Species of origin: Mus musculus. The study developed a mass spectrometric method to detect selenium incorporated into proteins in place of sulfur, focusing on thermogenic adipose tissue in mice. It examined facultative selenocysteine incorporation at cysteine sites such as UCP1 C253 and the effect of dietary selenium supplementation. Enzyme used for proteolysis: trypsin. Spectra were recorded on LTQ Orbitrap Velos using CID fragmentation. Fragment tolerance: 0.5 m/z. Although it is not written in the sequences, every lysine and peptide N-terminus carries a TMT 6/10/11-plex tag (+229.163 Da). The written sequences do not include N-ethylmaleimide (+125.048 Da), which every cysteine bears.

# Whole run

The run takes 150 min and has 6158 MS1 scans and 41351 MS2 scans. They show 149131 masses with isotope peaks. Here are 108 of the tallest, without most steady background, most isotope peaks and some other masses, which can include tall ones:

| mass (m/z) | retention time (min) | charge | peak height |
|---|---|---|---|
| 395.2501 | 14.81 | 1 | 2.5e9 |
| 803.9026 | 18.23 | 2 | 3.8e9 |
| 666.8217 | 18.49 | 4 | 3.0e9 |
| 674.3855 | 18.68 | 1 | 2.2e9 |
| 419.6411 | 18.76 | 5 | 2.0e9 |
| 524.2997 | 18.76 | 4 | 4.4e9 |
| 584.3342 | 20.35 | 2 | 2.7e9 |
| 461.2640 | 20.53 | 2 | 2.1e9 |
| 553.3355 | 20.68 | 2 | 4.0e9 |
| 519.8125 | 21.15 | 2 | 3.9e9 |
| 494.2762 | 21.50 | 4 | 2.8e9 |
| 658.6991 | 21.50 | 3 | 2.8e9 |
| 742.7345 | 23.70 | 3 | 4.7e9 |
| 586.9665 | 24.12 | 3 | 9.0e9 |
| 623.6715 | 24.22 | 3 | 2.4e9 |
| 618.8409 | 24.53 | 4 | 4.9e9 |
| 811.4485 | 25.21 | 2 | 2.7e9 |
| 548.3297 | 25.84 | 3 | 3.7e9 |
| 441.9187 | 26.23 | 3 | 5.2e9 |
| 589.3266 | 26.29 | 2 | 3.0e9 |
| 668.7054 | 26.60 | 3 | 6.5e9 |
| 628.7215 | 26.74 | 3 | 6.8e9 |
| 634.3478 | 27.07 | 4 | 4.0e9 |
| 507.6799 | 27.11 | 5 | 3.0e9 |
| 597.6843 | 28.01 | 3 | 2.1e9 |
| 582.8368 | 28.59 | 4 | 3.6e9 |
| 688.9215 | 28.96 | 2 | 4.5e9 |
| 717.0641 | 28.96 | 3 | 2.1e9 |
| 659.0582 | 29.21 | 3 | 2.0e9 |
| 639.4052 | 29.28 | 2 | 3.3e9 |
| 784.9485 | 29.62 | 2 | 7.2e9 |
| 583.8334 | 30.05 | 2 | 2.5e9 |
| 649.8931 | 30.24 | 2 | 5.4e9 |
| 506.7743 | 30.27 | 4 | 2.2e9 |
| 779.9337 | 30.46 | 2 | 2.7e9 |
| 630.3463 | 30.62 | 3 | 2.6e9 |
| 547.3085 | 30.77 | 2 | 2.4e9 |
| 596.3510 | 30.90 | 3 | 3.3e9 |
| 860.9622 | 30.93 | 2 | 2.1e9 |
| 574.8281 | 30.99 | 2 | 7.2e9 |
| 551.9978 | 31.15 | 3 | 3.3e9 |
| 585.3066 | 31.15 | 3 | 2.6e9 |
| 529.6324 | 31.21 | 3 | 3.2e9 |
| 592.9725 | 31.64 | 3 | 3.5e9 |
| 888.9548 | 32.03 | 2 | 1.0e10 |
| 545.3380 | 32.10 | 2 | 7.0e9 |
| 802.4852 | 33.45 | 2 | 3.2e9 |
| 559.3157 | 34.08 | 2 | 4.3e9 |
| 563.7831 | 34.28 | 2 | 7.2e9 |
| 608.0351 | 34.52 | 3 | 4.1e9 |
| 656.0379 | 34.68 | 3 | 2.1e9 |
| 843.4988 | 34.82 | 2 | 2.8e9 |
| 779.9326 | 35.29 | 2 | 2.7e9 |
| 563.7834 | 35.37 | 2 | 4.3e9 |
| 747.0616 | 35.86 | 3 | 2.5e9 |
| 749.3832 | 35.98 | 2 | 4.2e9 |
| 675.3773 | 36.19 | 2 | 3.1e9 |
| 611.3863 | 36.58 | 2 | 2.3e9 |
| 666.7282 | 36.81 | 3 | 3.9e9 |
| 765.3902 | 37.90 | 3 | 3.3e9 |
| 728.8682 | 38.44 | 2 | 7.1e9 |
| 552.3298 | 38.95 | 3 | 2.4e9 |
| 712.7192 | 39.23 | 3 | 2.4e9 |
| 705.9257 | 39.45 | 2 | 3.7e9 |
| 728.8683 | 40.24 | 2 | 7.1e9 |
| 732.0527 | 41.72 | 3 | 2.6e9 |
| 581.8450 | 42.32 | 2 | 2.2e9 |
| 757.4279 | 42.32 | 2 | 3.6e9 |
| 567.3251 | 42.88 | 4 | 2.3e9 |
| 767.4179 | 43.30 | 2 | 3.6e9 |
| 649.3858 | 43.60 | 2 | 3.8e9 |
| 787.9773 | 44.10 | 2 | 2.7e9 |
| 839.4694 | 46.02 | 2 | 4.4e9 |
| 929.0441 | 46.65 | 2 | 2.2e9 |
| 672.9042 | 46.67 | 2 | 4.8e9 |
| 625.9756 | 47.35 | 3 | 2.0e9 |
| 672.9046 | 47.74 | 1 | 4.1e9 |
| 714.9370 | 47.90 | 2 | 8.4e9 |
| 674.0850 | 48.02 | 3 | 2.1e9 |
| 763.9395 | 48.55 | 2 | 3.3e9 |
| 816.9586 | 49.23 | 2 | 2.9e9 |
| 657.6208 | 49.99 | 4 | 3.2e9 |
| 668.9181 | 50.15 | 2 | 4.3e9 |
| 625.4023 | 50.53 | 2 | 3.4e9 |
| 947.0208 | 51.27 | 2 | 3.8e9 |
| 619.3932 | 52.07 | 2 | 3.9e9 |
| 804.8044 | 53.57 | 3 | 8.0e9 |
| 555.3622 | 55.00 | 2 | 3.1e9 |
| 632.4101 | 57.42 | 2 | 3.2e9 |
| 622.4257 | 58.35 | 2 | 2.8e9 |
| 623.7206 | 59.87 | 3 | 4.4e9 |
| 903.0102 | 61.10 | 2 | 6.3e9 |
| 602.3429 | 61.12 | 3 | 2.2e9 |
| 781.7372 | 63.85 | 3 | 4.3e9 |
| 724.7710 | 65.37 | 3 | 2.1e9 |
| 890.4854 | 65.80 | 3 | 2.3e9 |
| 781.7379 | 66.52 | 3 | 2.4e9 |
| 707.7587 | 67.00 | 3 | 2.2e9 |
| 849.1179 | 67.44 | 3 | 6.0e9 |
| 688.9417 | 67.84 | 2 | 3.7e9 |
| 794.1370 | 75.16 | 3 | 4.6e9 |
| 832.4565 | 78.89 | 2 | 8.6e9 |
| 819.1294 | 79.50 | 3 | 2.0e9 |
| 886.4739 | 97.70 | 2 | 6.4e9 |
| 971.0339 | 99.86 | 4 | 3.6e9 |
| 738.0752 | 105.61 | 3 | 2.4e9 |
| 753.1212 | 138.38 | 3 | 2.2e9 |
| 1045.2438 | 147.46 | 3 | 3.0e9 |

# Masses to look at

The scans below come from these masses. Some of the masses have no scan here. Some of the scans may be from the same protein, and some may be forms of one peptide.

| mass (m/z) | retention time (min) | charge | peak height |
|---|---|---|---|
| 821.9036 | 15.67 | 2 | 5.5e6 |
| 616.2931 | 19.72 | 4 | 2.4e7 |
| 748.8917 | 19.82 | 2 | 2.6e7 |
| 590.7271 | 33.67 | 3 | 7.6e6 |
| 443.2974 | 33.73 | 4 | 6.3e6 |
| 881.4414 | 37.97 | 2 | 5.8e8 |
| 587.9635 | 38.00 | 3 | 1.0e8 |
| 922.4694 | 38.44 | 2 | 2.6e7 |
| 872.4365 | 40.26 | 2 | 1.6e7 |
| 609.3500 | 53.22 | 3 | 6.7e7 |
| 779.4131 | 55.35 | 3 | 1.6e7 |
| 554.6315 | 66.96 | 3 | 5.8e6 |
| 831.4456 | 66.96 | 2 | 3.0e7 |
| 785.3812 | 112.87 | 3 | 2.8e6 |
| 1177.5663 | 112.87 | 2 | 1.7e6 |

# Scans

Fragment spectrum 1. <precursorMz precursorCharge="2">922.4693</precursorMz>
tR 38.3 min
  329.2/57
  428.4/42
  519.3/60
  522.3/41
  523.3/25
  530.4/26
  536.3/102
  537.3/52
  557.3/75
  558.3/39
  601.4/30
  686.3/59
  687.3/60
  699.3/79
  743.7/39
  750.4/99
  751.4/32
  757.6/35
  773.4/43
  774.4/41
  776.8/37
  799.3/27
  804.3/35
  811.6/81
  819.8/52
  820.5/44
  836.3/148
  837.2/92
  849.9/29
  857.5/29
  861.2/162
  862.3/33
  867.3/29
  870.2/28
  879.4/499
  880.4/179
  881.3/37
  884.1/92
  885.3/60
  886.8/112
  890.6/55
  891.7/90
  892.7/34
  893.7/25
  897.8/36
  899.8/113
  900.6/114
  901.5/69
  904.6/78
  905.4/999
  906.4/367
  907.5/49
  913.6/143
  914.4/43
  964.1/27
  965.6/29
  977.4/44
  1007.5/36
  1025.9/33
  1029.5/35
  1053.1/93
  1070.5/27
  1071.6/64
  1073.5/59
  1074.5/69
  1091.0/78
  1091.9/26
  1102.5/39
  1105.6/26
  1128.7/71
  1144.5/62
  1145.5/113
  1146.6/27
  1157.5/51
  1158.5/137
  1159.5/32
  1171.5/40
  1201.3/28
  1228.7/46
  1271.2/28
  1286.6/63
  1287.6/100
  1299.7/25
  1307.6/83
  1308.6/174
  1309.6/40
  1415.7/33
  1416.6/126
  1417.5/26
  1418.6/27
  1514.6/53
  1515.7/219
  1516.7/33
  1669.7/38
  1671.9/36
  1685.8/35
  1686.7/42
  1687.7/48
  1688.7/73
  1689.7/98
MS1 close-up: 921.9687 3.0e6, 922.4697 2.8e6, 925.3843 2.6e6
Interpretation: VVEESWNAYPYTR selected as M+1
Confidence: 0.60
Next best: VVEESWN[Deamidated]AYPYTR [0.30]
Protein: Membrane-associated phosphatidylinositol transfer protein 2 (Pitpnm2, Q6ZPQ6)
Fragment annotation for the leading candidate:
| m/z | ion |
|---|---|
| 536.3 | y4 |
| 699.3 | y5 |
| 884.1 | y7 |
| 1070.5 | y8 |
| 1157.5 | y9 |
| 1286.6 | y10 |
| 1415.7 | y11 |
| 1514.6 | y12 |
| 329.2 | b1 |
| 428.4 | b2 |
| 557.3 | b3 |
| 686.3 | b4 |
| 773.4 | b5 |
| 1073.5 | b7 |
| 1144.5 | b8 |
| 1307.6 | b9 |
| 519.3 | y4-NH3 |
| 867.3 | y7-NH3 |
| 885.3 | y7 iso1 |

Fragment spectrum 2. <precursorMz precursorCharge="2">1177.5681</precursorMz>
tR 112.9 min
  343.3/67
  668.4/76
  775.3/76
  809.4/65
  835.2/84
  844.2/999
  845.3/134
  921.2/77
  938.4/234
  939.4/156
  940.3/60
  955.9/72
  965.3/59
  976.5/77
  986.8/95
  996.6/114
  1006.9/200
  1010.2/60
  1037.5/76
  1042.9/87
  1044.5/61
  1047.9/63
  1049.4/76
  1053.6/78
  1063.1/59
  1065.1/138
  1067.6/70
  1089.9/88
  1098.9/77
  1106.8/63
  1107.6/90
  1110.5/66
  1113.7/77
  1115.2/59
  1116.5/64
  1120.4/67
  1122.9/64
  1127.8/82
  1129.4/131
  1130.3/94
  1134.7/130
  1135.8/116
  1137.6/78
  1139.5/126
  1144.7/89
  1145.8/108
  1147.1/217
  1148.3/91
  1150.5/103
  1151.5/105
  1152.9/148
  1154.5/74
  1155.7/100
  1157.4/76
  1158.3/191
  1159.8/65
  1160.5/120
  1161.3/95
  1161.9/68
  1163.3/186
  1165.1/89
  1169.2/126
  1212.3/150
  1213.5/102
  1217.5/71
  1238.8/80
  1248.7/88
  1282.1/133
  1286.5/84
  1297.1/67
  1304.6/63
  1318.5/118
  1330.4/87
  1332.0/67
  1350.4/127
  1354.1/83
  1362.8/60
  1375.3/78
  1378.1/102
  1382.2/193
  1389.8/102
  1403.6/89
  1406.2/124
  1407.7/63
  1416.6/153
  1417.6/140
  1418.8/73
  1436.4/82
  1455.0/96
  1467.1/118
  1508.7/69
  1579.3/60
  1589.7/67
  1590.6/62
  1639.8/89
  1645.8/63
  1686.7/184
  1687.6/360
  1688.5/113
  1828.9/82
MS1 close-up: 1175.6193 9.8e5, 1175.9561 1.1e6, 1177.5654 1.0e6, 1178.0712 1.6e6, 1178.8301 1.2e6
Interpretation: LPCPPNCPDEVYQLMR
Confidence: 0.99
Protein: Tyrosine-protein kinase JAK1 (Jak1, P52332)
Fragment annotation:
| m/z | ion |
|---|---|
| 809.4 | y6 |
| 938.4 | y7 |
| 1053.6 | y8 |
| 1150.5 | y9 |
| 1589.7 | y12 |
| 1686.7 | y13 |
| 844.2 | y13²⁺ |
| 343.3 | b1 |
| 668.4 | b3 |
| 976.5 | b6 |
| 1416.6 | b9 |
| 939.4 | y7 iso1 |
| 1417.6 | b9 iso1 |
| 1590.6 | y12 iso1 |

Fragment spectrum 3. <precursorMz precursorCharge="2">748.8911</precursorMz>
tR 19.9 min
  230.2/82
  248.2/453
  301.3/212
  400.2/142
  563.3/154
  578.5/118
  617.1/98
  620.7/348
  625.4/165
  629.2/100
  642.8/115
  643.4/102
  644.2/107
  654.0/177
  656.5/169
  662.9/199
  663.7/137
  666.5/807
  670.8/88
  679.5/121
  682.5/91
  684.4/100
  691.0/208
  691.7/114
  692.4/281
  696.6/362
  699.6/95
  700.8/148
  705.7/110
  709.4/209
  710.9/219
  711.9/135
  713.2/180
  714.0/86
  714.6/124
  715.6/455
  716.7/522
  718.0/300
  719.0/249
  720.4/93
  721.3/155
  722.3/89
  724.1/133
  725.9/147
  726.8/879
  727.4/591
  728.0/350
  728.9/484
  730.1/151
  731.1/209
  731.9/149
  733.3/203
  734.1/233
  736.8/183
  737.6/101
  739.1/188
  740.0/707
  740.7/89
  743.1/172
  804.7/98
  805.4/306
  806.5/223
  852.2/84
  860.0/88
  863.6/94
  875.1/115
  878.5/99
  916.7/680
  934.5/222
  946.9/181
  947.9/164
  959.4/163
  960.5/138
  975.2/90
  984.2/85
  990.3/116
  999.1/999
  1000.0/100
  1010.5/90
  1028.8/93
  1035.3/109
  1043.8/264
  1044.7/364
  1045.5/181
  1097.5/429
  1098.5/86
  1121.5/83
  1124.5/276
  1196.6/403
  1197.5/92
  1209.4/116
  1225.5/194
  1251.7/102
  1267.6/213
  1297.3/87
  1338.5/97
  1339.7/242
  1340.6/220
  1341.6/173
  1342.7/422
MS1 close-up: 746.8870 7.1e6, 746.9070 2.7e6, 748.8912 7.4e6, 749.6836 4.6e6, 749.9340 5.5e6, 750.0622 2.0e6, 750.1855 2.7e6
Interpretation: AVYENGFNTPR
Confidence: 0.99
Protein: Peroxidasin homolog (Pxdn, Q3UQ28)
Fragment annotation:
| m/z | ion |
|---|---|
| 805.4 | y7 |
| 934.5 | y8 |
| 1097.5 | y9 |
| 1196.6 | y10 |
| 301.3 | b1 |
| 400.2 | b2 |
| 563.3 | b3 |
| 692.4 | b4 |
| 1010.5 | b7 |
| 1124.5 | b8 |
| 1225.5 | b9 |
| 740.0 | p-H2O²⁺ |
| 1098.5 | y9 iso1 |
| 1197.5 | y10 iso1 |

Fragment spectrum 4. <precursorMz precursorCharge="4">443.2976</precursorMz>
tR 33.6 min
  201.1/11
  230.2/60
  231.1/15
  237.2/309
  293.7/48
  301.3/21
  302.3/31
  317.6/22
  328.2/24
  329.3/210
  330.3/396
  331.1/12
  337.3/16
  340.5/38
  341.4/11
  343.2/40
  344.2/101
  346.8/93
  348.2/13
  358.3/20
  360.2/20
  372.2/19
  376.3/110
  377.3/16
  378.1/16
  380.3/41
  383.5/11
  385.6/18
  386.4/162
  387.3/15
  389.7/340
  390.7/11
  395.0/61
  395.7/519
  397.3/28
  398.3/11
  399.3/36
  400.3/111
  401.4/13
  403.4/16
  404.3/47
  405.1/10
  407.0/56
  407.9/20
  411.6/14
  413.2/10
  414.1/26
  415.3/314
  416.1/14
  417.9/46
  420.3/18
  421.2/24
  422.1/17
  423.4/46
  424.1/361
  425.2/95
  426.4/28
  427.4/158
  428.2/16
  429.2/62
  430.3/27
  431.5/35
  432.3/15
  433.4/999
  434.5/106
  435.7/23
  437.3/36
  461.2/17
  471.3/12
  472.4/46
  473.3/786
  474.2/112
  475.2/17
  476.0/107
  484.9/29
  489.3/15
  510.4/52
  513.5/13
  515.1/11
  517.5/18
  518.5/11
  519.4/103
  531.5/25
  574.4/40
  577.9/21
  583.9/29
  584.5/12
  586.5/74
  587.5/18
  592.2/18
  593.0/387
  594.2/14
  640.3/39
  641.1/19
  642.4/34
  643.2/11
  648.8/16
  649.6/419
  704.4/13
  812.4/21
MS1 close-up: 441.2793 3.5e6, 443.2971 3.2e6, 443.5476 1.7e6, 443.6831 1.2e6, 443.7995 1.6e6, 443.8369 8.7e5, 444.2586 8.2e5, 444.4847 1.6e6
Interpretation: KLLHSFLPK
Confidence: 0.99
Protein: Acyl-coenzyme A thioesterase 9, mitochondrial (Acot9, Q9R0X4) (or a close relative)
Fragment annotation:
| m/z | ion |
|---|---|
| 376.3 | y1 |
| 473.3 | y2 |
| 237.2 | y2²⁺ |
| 586.5 | y3 |
| 476.0 | b4²⁺ |
| 519.4 | b5²⁺ |
| 346.8 | b5³⁺ |
| 593.0 | b6²⁺ |
| 649.6 | b7²⁺ |
| 433.4 | b7³⁺ |
| 395.7 | b6³⁺ or y8³⁺ |
| 377.3 | y1 iso1 |
| 474.2 | y2 iso1 |

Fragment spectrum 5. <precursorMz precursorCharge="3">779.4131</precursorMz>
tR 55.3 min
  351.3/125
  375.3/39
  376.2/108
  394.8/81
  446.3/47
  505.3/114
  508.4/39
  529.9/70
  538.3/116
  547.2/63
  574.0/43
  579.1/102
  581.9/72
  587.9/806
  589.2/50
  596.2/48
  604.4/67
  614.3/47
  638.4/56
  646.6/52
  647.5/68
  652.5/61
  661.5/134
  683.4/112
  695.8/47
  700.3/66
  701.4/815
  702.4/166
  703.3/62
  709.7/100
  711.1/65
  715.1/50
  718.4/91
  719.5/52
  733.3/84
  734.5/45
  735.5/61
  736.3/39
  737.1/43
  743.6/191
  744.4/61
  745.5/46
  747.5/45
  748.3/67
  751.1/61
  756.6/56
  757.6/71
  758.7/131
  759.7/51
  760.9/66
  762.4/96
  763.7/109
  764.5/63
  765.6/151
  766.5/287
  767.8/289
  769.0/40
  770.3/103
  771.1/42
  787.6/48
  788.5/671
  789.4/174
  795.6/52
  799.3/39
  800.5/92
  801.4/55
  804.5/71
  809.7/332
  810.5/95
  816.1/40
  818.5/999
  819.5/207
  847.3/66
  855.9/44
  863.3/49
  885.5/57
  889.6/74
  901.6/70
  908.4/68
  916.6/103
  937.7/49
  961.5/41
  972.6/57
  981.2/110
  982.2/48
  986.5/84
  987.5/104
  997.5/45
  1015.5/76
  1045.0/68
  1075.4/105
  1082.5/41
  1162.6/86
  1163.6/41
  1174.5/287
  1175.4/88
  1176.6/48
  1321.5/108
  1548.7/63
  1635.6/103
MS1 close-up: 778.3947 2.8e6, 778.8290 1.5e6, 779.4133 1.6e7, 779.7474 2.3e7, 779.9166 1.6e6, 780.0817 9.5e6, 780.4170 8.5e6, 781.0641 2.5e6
Interpretation: TDTGENNNVFNLSPVEK
Confidence: 0.99
Protein: Membrane-associated phosphatidylinositol transfer protein 2 (Pitpnm2, Q6ZPQ6)
Fragment annotation:
| m/z | ion |
|---|---|
| 376.2 | y1 |
| 505.3 | y2 |
| 701.4 | y4 |
| 351.3 | y4²⁺ |
| 788.5 | y5 |
| 394.8 | y5²⁺ |
| 901.6 | y6 |
| 1015.5 | y7 |
| 1162.6 | y8 |
| 581.9 | y8²⁺ |
| 446.3 | b2 |
| 547.2 | b3 |
| 733.3 | b5 |
| 847.3 | b6 |
| 961.5 | b7 |
| 1075.4 | b8 |
| 538.3 | b8²⁺ |
| 1174.5 | b9 |
| 587.9 | b9²⁺ |
| 1321.5 | b10 |
| 661.5 | b10²⁺ |
| 718.4 | b11²⁺ |
| 1548.7 | b12 |
| 1635.6 | b13 |
| 818.5 | b13²⁺ |
| 916.6 | b15²⁺ |
| 981.2 | b16²⁺ |
| 683.4 | y4-H2O |
| 997.5 | y7-H2O |
| 809.7 | b13-H2O²⁺ |
| 709.7 | b11-H2O²⁺ or b11-NH3²⁺ |
| 702.4 | y4 iso1 |
| 734.5 | b5 iso1 |
| 789.4 | y5 iso1 |
| 1163.6 | y8 iso1 |
| 1175.4 | b9 iso1 |

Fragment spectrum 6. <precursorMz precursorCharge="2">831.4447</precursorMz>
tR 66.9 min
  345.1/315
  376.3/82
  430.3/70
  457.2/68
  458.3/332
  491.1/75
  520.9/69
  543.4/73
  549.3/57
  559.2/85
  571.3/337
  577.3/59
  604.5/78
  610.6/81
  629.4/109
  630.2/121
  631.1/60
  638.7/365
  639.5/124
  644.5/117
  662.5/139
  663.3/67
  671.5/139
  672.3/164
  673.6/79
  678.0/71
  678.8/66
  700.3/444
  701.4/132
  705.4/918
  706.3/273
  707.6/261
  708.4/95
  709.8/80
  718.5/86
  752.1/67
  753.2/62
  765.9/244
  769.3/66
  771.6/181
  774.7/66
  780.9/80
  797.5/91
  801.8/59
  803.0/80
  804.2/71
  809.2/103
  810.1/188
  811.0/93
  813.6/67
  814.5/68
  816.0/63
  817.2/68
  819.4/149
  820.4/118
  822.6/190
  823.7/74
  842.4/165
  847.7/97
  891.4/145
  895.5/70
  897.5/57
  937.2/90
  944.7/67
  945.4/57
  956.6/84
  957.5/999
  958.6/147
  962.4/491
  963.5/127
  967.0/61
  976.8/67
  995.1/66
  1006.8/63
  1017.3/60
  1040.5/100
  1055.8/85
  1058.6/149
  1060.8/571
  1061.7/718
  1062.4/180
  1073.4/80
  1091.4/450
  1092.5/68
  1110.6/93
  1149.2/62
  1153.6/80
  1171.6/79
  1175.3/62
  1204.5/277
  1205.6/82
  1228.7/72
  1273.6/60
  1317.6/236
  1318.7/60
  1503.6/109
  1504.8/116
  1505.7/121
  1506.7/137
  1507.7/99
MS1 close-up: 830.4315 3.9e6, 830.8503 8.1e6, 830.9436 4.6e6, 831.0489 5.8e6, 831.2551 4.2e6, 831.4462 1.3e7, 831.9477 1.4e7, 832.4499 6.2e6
Interpretation: DLIEAADTIGQMR
Confidence: 0.99
Protein: Conserved oligomeric Golgi complex subunit 1 (Cog1, Q9Z160)
Fragment annotation:
| m/z | ion |
|---|---|
| 491.1 | y4 |
| 705.4 | y6 |
| 891.4 | y8 |
| 962.4 | y9 |
| 1091.4 | y10 |
| 1204.5 | y11 |
| 1317.6 | y12 |
| 345.1 | b1 |
| 458.3 | b2 |
| 571.3 | b3 |
| 700.3 | b4 |
| 842.4 | b6 |
| 957.5 | b7 |
| 1058.6 | b8 |
| 1171.6 | b9 |
| 1228.7 | b10 |
| 945.4 | y9-NH3 |
| 1073.4 | y10-H2O |
| 1040.5 | b8-H2O |
| 1153.6 | b9-H2O |
| 430.3 | a2 |
| 543.4 | a3 |
| 672.3 | a4 |
| 814.5 | a6 |
| 822.6 | p-H2O²⁺ |
| 701.4 | b4 iso1 |
| 706.3 | y6 iso1 |
| 958.6 | b7 iso1 |
| 963.5 | y9 iso1 |
| 1092.5 | y10 iso1 |
| 1205.6 | y11 iso1 |
| 1318.7 | y12 iso1 |

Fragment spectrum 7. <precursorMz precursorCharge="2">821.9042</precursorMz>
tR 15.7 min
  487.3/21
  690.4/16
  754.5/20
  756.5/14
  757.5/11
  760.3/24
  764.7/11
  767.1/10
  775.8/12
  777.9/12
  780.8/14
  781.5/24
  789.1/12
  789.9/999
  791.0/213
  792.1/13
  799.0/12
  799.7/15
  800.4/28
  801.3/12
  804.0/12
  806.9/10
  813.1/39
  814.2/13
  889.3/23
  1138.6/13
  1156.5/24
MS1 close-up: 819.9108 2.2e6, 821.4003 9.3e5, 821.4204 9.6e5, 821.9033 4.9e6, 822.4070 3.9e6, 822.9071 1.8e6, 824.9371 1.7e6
Interpretation: QEGSEEGM[Oxidation]YVLR
Confidence: 0.90
Protein: Tyrosine-protein kinase JAK1 (Jak1, P52332)
Fragment annotation:
| m/z | ion |
|---|---|
| 1156.5 | y10 |
| 487.3 | b2 |
| 760.3 | b5 |
| 889.3 | b6 |
| 813.1 | p-H2O²⁺ |

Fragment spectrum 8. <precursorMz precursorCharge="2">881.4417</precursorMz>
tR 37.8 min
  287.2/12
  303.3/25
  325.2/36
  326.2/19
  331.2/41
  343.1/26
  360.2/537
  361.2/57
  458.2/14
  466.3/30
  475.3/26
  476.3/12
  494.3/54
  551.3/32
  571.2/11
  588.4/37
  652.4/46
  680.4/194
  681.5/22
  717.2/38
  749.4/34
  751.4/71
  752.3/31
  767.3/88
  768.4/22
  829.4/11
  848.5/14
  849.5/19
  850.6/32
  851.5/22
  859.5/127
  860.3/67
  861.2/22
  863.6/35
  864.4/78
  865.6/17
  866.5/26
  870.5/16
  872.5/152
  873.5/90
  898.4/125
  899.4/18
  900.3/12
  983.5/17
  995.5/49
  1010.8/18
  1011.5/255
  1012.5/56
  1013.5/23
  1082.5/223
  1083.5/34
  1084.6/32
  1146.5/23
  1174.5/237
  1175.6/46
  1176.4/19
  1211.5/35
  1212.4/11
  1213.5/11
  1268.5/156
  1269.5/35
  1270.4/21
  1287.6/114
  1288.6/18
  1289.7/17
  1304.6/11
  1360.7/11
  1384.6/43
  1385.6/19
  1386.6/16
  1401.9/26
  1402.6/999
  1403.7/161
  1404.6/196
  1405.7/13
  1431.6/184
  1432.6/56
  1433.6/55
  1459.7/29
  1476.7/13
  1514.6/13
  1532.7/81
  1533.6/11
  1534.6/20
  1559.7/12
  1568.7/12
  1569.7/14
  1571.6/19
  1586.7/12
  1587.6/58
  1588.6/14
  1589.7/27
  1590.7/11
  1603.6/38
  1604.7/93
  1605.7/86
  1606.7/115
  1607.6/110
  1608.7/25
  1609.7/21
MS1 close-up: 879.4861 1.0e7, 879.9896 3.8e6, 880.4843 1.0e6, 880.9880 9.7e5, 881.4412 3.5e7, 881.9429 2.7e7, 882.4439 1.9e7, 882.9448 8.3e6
Interpretation: TYGESMLYLDGQR
Confidence: 0.99
Protein: Acyl-coenzyme A thioesterase 9, mitochondrial (Acot9, Q9R0X4) (or a close relative)
Fragment annotation:
| m/z | ion |
|---|---|
| 360.2 | y3 |
| 475.3 | y4 |
| 588.4 | y5 |
| 751.4 | y6 |
| 864.4 | y7 |
| 995.5 | y8 |
| 1082.5 | y9 |
| 1211.5 | y10 |
| 1268.5 | y11 |
| 1431.6 | y12 |
| 331.2 | b1 |
| 494.3 | b2 |
| 551.3 | b3 |
| 680.4 | b4 |
| 767.3 | b5 |
| 898.4 | b6 |
| 1011.5 | b7 |
| 1174.5 | b8 |
| 1287.6 | b9 |
| 1402.6 | b10 |
| 1459.7 | b11 |
| 1587.6 | b12 |
| 343.1 | y3-NH3 |
| 749.4 | b5-H2O |
| 1384.6 | b10-H2O |
| 466.3 | a2 |
| 652.4 | a4 |
| 1146.5 | a8 |
| 872.5 | p-H2O²⁺ |
| 361.2 | y3 iso1 |
| 681.5 | b4 iso1 |
| 752.3 | y6 iso1 |
| 768.4 | b5 iso1 |
| 865.6 | y7 iso1 |
| 899.4 | b6 iso1 |
| 1012.5 | b7 iso1 |
| 1083.5 | y9 iso1 |
| 1175.6 | b8 iso1 |
| 1212.4 | y10 iso1 |
| 1288.6 | b9 iso1 |
| 1385.6 | b10-H2O iso1 |
| 1403.7 | b10 iso1 |
| 1432.6 | y12 iso1 |
| 1588.6 | b12 iso1 |

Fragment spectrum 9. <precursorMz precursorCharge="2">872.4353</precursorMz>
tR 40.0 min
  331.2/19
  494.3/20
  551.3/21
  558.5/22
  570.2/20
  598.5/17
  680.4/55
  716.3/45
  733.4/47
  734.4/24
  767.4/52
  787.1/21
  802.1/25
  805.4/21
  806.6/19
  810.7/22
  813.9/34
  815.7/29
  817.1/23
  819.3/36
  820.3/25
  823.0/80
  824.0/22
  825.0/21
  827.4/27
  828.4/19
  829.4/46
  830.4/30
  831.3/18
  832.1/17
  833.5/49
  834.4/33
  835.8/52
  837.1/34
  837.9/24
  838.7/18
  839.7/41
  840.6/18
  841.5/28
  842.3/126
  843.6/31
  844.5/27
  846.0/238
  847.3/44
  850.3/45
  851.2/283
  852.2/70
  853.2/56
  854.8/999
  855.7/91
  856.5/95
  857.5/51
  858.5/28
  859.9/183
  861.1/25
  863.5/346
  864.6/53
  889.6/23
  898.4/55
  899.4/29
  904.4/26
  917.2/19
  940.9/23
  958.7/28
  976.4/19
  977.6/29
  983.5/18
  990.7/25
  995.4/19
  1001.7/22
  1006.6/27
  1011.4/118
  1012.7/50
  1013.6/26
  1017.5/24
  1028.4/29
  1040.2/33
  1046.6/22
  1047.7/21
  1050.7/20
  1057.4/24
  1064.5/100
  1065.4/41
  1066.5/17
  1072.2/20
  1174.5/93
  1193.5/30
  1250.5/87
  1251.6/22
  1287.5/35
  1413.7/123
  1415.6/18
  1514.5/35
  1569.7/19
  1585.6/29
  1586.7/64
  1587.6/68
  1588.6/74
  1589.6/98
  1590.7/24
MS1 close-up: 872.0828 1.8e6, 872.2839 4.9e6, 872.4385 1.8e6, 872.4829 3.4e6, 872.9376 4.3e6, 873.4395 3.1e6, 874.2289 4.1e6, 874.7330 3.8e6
Relative to scan 8, the neutral mass is about 18.01 Da lighter. The peaks in common include that scan's b2, b3, b4, b5, b6, b7, b8 and b9. Moved by the same mass: scan 8's b12 to 1569.7, y5 to 570.2, y6 to 733.4, y8 to 977.6, y9 to 1064.5.
Interpretation: TYGESMLYLD[Dehydrated]GQR
Confidence: 0.85
Protein: Acyl-coenzyme A thioesterase 9, mitochondrial (Acot9, Q9R0X4) (or a close relative)
Fragment annotation:
| m/z | ion |
|---|---|
| 570.2 | y5 |
| 733.4 | y6 |
| 977.6 | y8 |
| 1064.5 | y9 |
| 1193.5 | y10 |
| 1250.5 | y11 |
| 1413.7 | y12 |
| 331.2 | b1 |
| 494.3 | b2 |
| 551.3 | b3 |
| 680.4 | b4 |
| 767.4 | b5 |
| 898.4 | b6 |
| 1011.4 | b7 |
| 1174.5 | b8 |
| 1287.5 | b9 |
| 1569.7 | b12 |
| 716.3 | y6-NH3 |
| 829.4 | y7-NH3 |
| 863.5 | p-H2O²⁺ |
| 734.4 | y6 iso1 |
| 830.4 | y7-NH3 iso1 |
| 899.4 | b6 iso1 |
| 1065.4 | y9 iso1 |
| 1251.6 | y11 iso1 |

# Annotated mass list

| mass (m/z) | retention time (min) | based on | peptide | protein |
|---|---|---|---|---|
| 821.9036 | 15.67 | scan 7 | QEGSEEGM[Oxidation]YVLR | Jak1 |
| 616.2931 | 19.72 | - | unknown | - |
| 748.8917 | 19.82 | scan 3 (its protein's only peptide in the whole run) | AVYENGFNTPR | Pxdn (rests on one peptide) |
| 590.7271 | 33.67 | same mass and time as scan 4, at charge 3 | KLLHSFLPK | Acot9 (or a close relative) |
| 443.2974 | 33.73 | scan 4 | KLLHSFLPK | Acot9 (or a close relative) |
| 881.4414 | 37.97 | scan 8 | TYGESMLYLDGQR | Acot9 (or a close relative) |
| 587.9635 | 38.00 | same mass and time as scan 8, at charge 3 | TYGESMLYLDGQR | Acot9 (or a close relative) |
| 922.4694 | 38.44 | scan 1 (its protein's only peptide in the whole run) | VVEESWNAYPYTR selected as M+1 (uncertain) | Pitpnm2 (rests on one peptide) |
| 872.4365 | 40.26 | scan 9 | TYGESMLYLD[Dehydrated]GQR | Acot9 (or a close relative) |
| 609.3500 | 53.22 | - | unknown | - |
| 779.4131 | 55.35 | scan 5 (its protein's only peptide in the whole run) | TDTGENNNVFNLSPVEK | Pitpnm2 (rests on one peptide) |
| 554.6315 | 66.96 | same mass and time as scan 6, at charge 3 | DLIEAADTIGQMR | Cog1 |
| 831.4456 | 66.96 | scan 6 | DLIEAADTIGQMR | Cog1 |
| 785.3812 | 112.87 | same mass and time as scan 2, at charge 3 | LPCPPNCPDEVYQLMR | Jak1 |
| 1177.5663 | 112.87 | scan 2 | LPCPPNCPDEVYQLMR | Jak1 |

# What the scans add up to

- Scans 1 and 5: 2 peptides of Membrane-associated phosphatidylinositol transfer protein 2 (Pitpnm2, Q6ZPQ6). These scans cover residues 84-96 and 117-133 of its 1335 residues.
- Scans 2 and 7: 2 peptides of Tyrosine-protein kinase JAK1 (Jak1, P52332). These scans cover residues 455-466 and 1113-1128 of its 1153 residues.
- Scans 4, 8 and 9: 2 peptides of Acyl-coenzyme A thioesterase 9, mitochondrial (Acot9, Q9R0X4). These scans cover residues 64-72 and 408-420 of its 439 residues. Each could also come from a close relative.